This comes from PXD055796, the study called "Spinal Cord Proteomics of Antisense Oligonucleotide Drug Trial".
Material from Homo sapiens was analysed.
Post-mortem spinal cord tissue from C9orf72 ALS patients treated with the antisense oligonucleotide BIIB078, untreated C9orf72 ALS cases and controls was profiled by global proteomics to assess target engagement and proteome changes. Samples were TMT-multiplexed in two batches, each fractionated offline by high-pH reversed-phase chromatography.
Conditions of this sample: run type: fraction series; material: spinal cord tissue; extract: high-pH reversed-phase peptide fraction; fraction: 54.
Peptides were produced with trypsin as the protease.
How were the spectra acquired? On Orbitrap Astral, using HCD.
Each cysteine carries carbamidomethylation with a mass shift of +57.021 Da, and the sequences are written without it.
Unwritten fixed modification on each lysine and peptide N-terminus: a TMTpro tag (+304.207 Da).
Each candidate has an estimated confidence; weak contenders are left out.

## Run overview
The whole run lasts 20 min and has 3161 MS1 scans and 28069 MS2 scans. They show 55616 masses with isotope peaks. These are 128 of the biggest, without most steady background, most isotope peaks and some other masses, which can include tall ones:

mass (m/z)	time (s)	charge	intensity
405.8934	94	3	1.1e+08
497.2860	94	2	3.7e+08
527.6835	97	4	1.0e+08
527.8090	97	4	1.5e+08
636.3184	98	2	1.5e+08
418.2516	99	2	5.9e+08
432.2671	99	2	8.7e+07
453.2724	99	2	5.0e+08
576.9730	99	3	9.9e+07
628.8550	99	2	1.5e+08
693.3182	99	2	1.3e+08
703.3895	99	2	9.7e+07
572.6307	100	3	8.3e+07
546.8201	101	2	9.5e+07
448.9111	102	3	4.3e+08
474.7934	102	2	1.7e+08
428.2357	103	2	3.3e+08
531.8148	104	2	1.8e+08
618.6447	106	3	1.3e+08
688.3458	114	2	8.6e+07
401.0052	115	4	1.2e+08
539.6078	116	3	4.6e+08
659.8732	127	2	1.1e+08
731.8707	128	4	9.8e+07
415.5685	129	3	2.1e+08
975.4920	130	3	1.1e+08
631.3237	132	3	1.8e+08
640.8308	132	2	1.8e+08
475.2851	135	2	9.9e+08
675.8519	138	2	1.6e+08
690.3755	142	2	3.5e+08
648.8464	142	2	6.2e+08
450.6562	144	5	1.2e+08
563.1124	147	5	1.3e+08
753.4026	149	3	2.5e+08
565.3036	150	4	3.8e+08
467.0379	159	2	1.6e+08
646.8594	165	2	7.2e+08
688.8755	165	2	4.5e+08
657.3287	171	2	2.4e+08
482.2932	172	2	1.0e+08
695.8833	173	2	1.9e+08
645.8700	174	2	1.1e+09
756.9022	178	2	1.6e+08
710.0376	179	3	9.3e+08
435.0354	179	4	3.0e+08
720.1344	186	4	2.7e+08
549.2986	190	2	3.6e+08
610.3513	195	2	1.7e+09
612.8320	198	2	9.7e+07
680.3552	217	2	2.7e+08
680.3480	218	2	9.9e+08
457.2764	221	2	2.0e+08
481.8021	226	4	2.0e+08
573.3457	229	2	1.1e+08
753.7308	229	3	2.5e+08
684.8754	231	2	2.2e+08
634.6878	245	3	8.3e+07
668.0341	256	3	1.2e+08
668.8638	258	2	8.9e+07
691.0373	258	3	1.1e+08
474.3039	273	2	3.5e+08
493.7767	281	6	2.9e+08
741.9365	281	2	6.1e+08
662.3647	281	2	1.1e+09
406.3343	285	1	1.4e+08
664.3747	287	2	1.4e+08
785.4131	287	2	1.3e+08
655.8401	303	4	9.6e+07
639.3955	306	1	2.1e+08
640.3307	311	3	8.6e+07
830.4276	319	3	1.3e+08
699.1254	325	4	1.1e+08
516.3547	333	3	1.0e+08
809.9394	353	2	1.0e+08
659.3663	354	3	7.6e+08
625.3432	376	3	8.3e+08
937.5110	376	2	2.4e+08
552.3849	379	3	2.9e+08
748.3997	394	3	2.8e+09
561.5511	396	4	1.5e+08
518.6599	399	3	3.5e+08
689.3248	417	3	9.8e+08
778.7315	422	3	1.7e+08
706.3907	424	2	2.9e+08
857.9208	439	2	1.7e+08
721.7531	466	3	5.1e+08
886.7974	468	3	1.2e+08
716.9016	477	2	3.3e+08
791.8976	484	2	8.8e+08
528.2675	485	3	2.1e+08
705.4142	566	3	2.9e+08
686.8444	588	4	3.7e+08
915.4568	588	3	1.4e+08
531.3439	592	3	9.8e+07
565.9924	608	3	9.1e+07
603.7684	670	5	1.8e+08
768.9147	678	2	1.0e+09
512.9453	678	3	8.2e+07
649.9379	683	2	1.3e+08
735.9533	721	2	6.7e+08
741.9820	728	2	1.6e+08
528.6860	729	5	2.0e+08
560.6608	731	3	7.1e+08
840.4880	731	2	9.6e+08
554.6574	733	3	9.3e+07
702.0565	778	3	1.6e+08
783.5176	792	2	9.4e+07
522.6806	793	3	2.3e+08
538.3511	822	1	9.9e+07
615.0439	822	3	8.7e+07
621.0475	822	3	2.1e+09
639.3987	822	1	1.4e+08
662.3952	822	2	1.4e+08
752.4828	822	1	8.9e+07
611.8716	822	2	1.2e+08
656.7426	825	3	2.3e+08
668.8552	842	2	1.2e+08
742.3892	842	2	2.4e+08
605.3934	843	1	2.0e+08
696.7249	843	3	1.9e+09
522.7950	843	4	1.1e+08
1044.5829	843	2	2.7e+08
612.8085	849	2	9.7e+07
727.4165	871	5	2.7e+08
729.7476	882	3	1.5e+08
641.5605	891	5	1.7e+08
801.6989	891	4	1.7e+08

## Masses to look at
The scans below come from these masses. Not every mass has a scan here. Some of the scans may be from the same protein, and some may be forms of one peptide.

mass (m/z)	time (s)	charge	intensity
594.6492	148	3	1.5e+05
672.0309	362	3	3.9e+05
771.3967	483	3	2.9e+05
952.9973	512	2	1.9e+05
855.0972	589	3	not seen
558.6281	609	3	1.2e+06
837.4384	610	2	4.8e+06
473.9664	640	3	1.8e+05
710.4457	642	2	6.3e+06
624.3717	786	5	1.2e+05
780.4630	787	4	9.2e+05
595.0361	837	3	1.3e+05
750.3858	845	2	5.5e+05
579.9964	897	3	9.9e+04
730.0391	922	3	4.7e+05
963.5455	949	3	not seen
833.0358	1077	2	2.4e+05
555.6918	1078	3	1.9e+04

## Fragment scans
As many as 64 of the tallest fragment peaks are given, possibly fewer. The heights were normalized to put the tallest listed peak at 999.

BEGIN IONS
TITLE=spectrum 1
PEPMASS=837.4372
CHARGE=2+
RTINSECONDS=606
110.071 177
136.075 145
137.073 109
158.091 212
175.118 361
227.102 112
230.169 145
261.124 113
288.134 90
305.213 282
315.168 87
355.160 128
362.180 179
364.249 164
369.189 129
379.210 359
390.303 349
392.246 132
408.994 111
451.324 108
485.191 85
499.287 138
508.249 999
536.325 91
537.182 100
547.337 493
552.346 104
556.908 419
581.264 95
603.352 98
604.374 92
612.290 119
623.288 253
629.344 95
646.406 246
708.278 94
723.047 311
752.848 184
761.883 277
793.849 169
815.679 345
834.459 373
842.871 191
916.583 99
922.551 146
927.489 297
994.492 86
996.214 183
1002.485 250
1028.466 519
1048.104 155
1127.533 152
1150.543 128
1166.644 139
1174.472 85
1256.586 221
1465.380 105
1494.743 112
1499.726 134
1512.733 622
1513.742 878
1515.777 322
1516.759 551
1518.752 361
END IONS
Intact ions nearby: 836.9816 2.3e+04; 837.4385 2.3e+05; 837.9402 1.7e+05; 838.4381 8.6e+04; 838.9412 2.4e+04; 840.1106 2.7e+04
What each peak is: immonium Y (136.075) | y1-NH3 (158.091) | y1 (175.118) | tag ion (305.213) | y3-NH3 (362.180) | y3 (379.210) | a1 (390.303) | y4 (508.249) | YEDE internal (537.182) | b2 (547.337) | y5 (623.288) | b3 (646.406) | b5 (922.551) | y8 (1028.466) | y9 (1127.533) | b7 (1166.644) | y10 (1256.586)
Proposed sequence: IEVLYEDEGFR
Probability correct: 0.99
Protein: 26S proteasome non-ATPase regulatory subunit 1 (PSMD1, Q99460)

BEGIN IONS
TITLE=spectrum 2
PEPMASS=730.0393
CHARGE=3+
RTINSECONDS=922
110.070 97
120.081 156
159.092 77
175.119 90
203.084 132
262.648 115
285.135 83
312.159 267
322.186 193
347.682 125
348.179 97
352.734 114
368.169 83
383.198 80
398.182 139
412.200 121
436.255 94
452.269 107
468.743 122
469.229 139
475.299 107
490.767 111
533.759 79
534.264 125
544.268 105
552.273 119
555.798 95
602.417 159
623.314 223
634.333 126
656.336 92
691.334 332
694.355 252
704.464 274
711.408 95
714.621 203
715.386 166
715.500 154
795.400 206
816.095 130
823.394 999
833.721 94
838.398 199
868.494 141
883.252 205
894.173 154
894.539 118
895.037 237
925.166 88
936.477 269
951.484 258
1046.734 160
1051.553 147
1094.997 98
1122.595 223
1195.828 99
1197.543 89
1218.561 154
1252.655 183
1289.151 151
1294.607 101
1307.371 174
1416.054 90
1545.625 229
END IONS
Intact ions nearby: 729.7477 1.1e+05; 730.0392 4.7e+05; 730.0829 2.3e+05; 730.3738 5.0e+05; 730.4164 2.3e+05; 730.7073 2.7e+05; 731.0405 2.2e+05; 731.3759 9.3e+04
What each peak is: immonium H (110.070) | immonium F (120.081) | y1 (175.119) | b2-H2O (534.264) | y4 (544.268) | b2 (552.273) | b3 (623.314) | y5 (691.334) | b4 (694.355) | a5 (795.400) | b5 (823.394) | y6 (838.398) | b6 (936.477) | y7 (951.484) | y10 (1252.655)
Proposed sequence: CSAAEIMAVLFFHTMR
Probability correct: 0.99
Protein: Transketolase (TKT, P29401)

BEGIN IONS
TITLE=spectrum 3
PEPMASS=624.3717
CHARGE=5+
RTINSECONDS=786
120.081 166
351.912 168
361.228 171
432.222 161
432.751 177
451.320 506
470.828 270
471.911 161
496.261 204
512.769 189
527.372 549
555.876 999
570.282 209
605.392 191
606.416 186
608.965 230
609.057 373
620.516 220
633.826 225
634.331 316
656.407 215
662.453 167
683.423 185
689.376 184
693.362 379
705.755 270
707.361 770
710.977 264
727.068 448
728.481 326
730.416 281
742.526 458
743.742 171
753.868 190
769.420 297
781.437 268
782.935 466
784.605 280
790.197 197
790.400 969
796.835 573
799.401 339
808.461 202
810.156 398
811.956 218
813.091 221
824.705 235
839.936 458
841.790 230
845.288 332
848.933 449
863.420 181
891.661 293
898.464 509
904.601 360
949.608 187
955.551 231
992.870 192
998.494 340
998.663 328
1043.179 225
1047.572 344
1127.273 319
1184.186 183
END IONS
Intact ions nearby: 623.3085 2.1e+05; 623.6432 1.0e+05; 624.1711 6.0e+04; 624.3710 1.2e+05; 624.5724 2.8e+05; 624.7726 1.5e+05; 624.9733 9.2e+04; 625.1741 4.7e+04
What each peak is: immonium F (120.081) | y4^3+ (351.912) | y1 (451.320) | y3^2+ (470.828) | y4^2+ (527.372) | y5^2+ (555.876) | b8^2+ (633.826) | b8^2+ iso1 (634.331) | y13^3+ (656.407) | b9^2+ (707.361) | b11-H2O^2+ (790.400) | b11^2+ (799.401) | b12-H2O^2+ (839.936) | b12^2+ (848.933) | b13^2+ (898.464)
Proposed sequence: TFYGLHQDFPSVVLVGLGKK
Probability correct: 0.99
Protein: Cytosol aminopeptidase (LAP3, P28838)

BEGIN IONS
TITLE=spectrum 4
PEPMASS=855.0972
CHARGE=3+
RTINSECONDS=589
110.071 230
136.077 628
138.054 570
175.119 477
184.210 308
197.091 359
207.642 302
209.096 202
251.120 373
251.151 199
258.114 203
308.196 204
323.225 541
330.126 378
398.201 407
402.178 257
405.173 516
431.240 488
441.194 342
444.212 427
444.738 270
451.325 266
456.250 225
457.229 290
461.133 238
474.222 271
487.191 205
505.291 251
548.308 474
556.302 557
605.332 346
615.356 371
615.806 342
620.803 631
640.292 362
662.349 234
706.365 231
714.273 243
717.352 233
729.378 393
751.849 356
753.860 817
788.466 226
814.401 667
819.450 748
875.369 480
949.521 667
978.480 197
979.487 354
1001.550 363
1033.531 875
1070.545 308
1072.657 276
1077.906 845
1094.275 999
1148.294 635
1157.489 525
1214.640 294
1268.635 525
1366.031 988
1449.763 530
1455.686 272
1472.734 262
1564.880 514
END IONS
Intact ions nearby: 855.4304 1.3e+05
What each peak is: y1 (175.119) | b2 (548.308) | b3 (605.332) | b4 (706.365) | y6 (717.352) | y7 (814.401) | b5 (819.450) | b6 (979.487) | y11 (1214.640)
Proposed sequence: QDGTLCLQEPGVFPQEVADR
Probability correct: 0.90
Protein: Protein zyg-11 homolog B (ZYG11B, Q9C0D3)

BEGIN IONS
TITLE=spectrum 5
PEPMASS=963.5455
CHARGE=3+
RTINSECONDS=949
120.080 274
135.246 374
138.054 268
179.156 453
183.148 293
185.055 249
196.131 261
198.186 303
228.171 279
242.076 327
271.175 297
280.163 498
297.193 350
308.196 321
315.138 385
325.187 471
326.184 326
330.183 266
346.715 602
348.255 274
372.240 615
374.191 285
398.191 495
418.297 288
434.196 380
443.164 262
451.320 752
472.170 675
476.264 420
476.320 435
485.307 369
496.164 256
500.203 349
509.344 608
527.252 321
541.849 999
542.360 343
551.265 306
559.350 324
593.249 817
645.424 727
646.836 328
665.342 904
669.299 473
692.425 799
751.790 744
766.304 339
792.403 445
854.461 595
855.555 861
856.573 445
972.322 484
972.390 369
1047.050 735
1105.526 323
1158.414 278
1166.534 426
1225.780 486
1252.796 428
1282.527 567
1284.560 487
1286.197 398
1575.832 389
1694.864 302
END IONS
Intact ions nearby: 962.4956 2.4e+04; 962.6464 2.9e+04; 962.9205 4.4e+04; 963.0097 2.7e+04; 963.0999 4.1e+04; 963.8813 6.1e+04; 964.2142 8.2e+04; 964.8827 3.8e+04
What each peak is: y4^2+ (346.715) | b1 (418.297) | y1 (451.320) | b3 (645.424) | y4 (692.425) | b5 (855.555) | b9 (1252.796)
Proposed sequence: LNLPINIIGLAPLCENM(+15.99)PSGK
Probability correct: 0.90
Protein: Cytosol aminopeptidase (LAP3, P28838)

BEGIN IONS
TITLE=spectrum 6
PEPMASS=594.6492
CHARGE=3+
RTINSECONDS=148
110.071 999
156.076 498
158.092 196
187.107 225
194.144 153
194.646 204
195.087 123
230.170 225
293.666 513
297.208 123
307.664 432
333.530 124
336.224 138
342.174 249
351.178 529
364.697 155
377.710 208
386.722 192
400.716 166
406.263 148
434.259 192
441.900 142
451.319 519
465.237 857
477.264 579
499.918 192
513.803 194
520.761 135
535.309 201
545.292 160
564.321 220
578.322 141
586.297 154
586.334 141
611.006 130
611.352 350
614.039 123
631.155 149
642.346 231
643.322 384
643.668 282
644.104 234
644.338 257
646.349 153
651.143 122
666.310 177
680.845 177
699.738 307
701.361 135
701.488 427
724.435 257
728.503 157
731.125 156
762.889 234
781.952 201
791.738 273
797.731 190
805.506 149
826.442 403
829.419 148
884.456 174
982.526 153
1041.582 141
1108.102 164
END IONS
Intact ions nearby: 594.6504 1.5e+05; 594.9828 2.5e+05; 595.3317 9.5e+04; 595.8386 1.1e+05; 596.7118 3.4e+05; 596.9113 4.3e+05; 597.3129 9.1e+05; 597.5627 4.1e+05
What each peak is: immonium H (110.071) | b3^2+ (307.664) | b4-H2O^2+ (342.174) | b4^2+ (351.178) | b5^2+ (400.716) | y1 (451.319) | b6^2+ (465.237) | b2 (477.264) | b7-H2O^2+ (520.761) | b8^2+ (586.297) | a3 (586.334) | y2 (611.352) | y8-H2O^2+ (644.338) | b9^2+ (666.310) | b4 (701.361) | y3 (724.435) | y5 (982.526)
Proposed sequence: DGHSVEELCK
Probability correct: 0.99
Protein: Transketolase (TKT, P29401)

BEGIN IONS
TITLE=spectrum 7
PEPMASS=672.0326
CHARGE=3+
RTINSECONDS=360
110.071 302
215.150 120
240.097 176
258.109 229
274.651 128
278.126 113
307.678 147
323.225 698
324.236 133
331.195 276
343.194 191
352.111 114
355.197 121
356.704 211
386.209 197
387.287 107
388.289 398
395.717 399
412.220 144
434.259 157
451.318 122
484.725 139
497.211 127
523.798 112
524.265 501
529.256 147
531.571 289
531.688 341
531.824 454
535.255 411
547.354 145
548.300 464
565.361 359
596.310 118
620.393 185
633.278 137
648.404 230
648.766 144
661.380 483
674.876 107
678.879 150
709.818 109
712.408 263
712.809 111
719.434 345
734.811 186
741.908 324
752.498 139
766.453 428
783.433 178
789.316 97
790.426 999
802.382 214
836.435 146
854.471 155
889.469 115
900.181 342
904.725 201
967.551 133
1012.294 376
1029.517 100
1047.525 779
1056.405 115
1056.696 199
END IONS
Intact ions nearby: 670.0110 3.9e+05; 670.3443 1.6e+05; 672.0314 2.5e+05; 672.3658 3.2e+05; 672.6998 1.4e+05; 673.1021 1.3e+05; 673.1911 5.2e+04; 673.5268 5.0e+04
What each peak is: y3^2+ (356.704) | b1 (434.259) | y1 (451.318) | y2-H2O (547.354) | b2 (548.300) | y2 (565.361) | b3 (661.380) | y3 (712.408) | y4-CH4SO (719.434) | y4 (783.433) | b4 (790.426) | y5 (854.471) | y6 (967.551) | b6-H2O (1029.517) | b6 (1047.525)
Proposed sequence: ENLEQEIAAM(+15.99)NK
Probability correct: 0.99
Protein: Mitofusin-2 (MFN2, O95140)

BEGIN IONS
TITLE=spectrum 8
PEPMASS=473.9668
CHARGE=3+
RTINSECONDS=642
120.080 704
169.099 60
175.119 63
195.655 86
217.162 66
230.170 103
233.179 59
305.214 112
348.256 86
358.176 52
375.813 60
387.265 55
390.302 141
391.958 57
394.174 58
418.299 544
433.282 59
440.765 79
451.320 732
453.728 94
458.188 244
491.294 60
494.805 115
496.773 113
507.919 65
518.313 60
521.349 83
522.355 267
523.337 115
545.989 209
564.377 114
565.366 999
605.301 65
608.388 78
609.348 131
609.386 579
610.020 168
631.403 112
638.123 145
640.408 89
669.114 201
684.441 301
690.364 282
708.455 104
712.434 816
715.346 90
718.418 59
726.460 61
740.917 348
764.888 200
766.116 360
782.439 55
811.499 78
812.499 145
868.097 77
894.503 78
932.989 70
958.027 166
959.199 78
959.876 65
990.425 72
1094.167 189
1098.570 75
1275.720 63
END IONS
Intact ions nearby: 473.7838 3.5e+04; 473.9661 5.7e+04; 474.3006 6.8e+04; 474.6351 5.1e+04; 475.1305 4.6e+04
What each peak is: immonium F (120.080) | tag ion (305.214) | a1 (390.302) | b1 (418.299) | y1 (451.320) | y2 (522.355) | b2 (565.366) | y3 (609.386) | a3 (684.441) | y4 (708.455) | b3 (712.434) | b4 (811.499)
Proposed sequence: IFFVSAK
Probability correct: 0.99
Protein: Mitofusin-2 (MFN2, O95140) (or a close relative)

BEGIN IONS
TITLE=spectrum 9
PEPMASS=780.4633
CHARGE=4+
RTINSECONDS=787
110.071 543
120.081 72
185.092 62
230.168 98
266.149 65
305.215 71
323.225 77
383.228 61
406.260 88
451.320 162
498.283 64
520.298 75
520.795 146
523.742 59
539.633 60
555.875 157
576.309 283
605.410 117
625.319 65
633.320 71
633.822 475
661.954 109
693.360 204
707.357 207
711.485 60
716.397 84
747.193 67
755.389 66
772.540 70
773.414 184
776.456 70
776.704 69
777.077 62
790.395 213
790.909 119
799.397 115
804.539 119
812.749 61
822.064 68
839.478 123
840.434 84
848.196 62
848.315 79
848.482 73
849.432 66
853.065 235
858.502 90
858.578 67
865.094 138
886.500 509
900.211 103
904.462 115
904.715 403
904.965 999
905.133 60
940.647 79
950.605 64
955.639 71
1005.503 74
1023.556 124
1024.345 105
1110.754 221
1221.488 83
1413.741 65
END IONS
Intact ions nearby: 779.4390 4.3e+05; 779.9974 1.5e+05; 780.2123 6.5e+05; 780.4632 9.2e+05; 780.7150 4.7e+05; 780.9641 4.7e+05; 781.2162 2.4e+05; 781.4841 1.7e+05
What each peak is: immonium H (110.071) | immonium F (120.081) | PS internal (185.092) | tag ion (305.215) | PSVV internal (383.228) | b1 (406.260) | y1 (451.320) | y5^2+ (555.875) | b7^2+ (576.309) | y6^2+ (605.410) | b8-NH3^2+ (625.319) | b8^2+ (633.822) | y7^2+ (661.954) | b9^2+ (707.357) | y8^2+ (711.485) | b3 (716.397) | b4 (773.414) | b11-H2O^2+ (790.395) | b11^2+ (799.397) | y10^2+ (804.539) | b12-NH3^2+ (840.434) | y11^2+ (853.065) | a5 (858.502) | b5 (886.500) | y3 (940.647) | b6 (1023.556) | y5 (1110.754)
Proposed sequence: TFYGLHQDFPSVVLVGLGKK via the M+1 peak
Probability correct: 0.99
Protein: Cytosol aminopeptidase (LAP3, P28838)

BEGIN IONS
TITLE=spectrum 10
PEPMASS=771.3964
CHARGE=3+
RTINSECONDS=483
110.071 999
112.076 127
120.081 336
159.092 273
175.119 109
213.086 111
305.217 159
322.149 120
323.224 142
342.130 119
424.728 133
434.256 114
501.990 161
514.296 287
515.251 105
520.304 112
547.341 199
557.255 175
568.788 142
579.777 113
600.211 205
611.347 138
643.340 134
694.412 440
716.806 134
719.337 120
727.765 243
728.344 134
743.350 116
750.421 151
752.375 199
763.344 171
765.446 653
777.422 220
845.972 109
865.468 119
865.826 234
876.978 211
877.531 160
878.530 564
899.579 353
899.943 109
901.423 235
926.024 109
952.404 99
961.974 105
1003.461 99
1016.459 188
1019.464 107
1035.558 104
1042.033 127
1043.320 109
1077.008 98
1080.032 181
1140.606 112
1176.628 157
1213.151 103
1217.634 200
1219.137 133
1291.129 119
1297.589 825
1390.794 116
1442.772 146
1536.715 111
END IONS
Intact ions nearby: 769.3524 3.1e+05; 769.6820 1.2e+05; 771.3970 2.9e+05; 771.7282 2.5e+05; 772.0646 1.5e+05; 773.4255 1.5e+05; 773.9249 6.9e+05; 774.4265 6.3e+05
What each peak is: immonium H (110.071) | immonium F (120.081) | y1 (175.119) | PD internal (213.086) | HPS internal (322.149) | PDE internal (342.130) | b1 (434.256) | y4 (514.296) | b2 (547.341) | y9^2+ (557.255) | PDEEE internal (600.211) | y5 (643.340) | b3 (694.412) | b4 (765.446) | b5 (878.530) | b13^2+ (899.943) | y7 (901.423) | y8 (1016.459) | y11 (1297.589)
Proposed sequence: ELFALHPSPDEEEPIER
Probability correct: 0.99
Protein: Dedicator of cytokinesis protein 7 (DOCK7, Q96N67)

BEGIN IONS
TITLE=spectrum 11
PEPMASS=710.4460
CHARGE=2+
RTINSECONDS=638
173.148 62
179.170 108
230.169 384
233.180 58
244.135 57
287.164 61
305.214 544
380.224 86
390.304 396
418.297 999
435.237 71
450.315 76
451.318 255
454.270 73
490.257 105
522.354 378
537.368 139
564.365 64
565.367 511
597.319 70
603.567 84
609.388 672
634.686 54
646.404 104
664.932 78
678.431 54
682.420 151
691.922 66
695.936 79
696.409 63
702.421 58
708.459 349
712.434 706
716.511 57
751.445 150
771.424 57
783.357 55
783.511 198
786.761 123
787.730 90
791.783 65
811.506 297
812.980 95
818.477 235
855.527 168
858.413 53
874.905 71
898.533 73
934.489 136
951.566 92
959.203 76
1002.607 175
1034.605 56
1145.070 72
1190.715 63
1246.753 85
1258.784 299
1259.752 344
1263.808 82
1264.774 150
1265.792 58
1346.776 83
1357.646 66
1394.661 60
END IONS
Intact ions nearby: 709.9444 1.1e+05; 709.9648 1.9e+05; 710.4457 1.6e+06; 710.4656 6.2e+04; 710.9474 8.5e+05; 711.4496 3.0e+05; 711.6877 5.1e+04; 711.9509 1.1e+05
Same neutral mass as scan 8, at another charge and at about the same time. The peaks in common include scan 8's b1, b2, b3, b4, y1, y2, y3 and y4.
What each peak is: tag ion (305.214) | a1 (390.304) | b1 (418.297) | y1 (451.318) | y2 (522.354) | a2 (537.368) | b2 (565.367) | y3 (609.388) | y4 (708.459) | b3 (712.434) | a4 (783.511) | b4 (811.506) | y5 (855.527) | b5 (898.533) | b6-H2O (951.566) | y6 (1002.607)
Proposed sequence: IFFVSAK
Probability correct: 0.99
Protein: Mitofusin-2 (MFN2, O95140) (or a close relative)

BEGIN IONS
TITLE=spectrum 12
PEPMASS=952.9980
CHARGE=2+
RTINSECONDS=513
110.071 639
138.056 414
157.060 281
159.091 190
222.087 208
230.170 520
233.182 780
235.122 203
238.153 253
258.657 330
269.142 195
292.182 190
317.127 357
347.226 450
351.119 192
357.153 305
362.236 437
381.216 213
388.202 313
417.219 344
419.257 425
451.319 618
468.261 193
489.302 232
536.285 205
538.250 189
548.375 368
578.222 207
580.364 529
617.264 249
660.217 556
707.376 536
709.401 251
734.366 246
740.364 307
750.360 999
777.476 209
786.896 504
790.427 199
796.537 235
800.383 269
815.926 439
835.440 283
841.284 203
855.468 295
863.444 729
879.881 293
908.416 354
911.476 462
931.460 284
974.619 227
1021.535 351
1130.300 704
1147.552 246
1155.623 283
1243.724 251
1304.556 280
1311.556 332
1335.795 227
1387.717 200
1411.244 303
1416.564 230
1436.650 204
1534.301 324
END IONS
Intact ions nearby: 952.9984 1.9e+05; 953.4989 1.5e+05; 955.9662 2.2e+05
What each peak is: immonium W (159.091) | b1 (419.257) | y1 (451.319) | y2 (580.364) | y3 (709.401) | b4 (750.360) | b5 (863.444) | y6 (1155.623) | b9-H2O (1436.650)
Proposed sequence: NESDIWFEEK
Probability correct: 0.99
Protein: Sorting nexin-1 (SNX1, Q13596)

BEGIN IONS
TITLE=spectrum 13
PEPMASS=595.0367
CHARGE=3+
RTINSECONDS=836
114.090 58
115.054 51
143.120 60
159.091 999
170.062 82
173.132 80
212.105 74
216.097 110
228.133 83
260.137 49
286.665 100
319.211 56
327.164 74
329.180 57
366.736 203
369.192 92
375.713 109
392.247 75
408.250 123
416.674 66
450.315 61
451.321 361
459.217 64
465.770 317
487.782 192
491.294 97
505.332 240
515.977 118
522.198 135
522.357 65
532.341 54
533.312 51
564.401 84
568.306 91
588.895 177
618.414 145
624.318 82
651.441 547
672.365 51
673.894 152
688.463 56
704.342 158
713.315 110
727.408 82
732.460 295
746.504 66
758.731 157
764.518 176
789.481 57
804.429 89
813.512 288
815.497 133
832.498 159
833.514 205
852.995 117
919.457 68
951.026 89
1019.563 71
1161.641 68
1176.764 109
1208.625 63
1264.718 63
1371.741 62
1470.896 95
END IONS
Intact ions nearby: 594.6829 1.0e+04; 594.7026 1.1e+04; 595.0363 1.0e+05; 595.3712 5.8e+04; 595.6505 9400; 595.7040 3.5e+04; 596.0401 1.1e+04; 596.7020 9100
What each peak is: immonium W (159.091) | LNT internal (329.180) | b1 (392.247) | y1 (451.321) | b2 (505.332) | y2 (564.401) | b3 (618.414) | y3 (651.441) | b4 (732.460) | y4-H2O (746.504) | y4 (764.518) | b5-H2O (815.497) | b5 (833.514)
Proposed sequence: SILNTWISLK
Probability correct: 0.99
Protein: Bifunctional phosphoribosylaminoimidazole carboxylase/phosphoribosylaminoimidazole succinocarboxamide synthetase (PAICS, P22234)

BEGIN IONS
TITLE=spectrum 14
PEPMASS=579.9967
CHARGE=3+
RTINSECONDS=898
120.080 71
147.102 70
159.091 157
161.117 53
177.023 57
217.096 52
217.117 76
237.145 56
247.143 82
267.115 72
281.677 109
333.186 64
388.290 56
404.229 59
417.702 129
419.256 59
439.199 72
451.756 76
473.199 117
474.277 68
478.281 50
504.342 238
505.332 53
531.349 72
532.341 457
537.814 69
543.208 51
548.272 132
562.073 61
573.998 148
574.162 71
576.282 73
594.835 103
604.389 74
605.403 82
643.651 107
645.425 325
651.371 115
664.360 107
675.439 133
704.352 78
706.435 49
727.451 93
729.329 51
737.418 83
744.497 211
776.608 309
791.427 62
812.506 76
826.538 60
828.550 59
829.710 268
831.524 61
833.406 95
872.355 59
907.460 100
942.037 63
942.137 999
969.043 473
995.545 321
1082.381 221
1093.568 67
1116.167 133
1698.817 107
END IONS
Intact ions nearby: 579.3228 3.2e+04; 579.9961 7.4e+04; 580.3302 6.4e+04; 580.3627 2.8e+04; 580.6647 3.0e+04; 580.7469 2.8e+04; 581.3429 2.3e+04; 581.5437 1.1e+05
What each peak is: immonium F (120.080) | immonium W (159.091) | y3-NH3 (404.229) | b1 (419.256) | y4 (478.281) | a2 (504.342) | b2 (532.341) | parent-H2O^3+ (573.998) | b3 (645.425) | y11-H2O^2+ (651.371) | y5 (664.360) | b4 (744.497) | b5 (831.524) | y6-NH3 (833.406) | y7 (907.460) | y9 (1093.568)
Proposed sequence: NLLVSGWWGFVR
Probability correct: 0.99
Protein: Delta(14)-sterol reductase LBR (LBR, Q14739)

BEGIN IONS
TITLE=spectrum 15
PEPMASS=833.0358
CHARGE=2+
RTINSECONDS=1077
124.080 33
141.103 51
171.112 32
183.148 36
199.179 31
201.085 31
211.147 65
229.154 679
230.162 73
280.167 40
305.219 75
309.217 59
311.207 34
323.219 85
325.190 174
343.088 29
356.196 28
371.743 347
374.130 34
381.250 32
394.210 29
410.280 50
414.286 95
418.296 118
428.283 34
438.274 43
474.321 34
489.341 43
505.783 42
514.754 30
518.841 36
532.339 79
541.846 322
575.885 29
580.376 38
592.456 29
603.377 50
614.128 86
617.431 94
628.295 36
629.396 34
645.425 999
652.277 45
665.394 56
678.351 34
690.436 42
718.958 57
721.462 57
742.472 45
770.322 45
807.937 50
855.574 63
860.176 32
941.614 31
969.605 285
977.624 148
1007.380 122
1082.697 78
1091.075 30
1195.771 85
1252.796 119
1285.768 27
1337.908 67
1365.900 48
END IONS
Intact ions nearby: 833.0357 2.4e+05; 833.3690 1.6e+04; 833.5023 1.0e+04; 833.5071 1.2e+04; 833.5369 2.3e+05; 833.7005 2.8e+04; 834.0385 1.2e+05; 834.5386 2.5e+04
Against scan 5, this peptide measures about 1223.56 Da lighter. Shared peaks include scan 5's b1, b3, b5 and b9.
What each peak is: IG internal (171.112) | y2 (229.154) | b1 (418.296) | NLPI internal (438.274) | b2 (532.339) | a3 (617.431) | b3 (645.425) | b4 (742.472) | b5 (855.574) | a6 (941.614) | b6 (969.605) | b7 (1082.697) | b8 (1195.771) | b9 (1252.796) | b10 (1365.900)
Proposed sequence: LNLPINIIGLAPL
Probability correct: 0.99
Protein: Cytosol aminopeptidase (LAP3, P28838)

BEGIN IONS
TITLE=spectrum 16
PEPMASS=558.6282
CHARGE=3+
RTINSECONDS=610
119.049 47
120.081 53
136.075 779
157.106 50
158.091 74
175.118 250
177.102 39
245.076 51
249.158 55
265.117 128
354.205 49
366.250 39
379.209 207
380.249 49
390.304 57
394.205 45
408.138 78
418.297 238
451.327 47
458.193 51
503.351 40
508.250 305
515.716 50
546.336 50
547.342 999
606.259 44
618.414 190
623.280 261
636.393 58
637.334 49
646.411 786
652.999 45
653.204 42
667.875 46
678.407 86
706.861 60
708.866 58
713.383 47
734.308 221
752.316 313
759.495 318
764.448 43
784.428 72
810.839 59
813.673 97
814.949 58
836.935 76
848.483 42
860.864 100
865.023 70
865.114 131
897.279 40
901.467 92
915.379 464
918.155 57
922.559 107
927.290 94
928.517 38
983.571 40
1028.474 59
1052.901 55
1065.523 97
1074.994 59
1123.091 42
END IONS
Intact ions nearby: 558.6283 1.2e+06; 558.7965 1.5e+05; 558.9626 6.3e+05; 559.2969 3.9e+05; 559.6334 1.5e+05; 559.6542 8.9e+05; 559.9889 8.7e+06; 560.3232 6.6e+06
The same neutral mass as scan 1, in a different charge state and at about the same time. Recurring here: that scan's b2, b3, b5, y1, y3, y4, y5 and y8.
What each peak is: immonium F (120.081) | immonium Y (136.075) | y1-NH3 (158.091) | y1 (175.118) | ED internal (245.076) | y3 (379.209) | a1 (390.304) | YED internal (408.138) | b1 (418.297) | y7^2+ (458.193) | y4 (508.250) | b2 (547.342) | y5-NH3 (606.259) | a3 (618.414) | y5 (623.280) | b3 (646.411) | y6-H2O (734.308) | y6 (752.316) | b4 (759.495) | y7 (915.379) | b5 (922.559) | y8 (1028.474)
Proposed sequence: IEVLYEDEGFR
Probability correct: 0.99
Protein: 26S proteasome non-ATPase regulatory subunit 1 (PSMD1, Q99460)

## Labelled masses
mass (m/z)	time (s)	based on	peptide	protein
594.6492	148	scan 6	DGHSVEELCK	TKT
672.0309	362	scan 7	ENLEQEIAAM(+15.99)NK	MFN2
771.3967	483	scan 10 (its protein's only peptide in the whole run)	ELFALHPSPDEEEPIER	DOCK7 (rests on one peptide)
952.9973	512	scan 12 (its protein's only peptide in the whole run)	NESDIWFEEK	SNX1 (rests on one peptide)
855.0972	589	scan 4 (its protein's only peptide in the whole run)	QDGTLCLQEPGVFPQEVADR	ZYG11B (rests on one peptide)
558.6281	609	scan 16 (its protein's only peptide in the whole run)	IEVLYEDEGFR	PSMD1 (rests on one peptide)
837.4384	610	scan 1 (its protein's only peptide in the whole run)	IEVLYEDEGFR	PSMD1 (rests on one peptide)
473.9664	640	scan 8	IFFVSAK	MFN2 (or a close relative)
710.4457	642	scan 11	IFFVSAK	MFN2 (or a close relative)
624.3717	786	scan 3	TFYGLHQDFPSVVLVGLGKK	LAP3
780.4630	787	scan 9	TFYGLHQDFPSVVLVGLGKK via the M+1 peak	LAP3
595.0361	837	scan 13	SILNTWISLK	PAICS
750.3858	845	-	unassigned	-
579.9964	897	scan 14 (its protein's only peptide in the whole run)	NLLVSGWWGFVR	LBR (rests on one peptide)
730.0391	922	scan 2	CSAAEIMAVLFFHTMR	TKT
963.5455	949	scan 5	LNLPINIIGLAPLCENM(+15.99)PSGK	LAP3
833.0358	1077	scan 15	LNLPINIIGLAPL	LAP3
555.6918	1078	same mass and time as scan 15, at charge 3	LNLPINIIGLAPL	LAP3

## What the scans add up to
- Scans 2 and 6: 2 peptides of Transketolase (TKT, P29401). These scans cover residues 42-57 and 217-226 of its 623 residues.
- Scans 3, 5, 9 and 15: 3 peptides of Cytosol aminopeptidase (LAP3, P28838). These scans cover residues 85-104 and 322-342 of its 519 residues.
- Scans 7, 8 and 11: 2 peptides of Mitofusin-2 (MFN2, O95140). These scans cover residues 301-307 and 708-719 of its 757 residues. 1 of the peptides could also come from a close relative.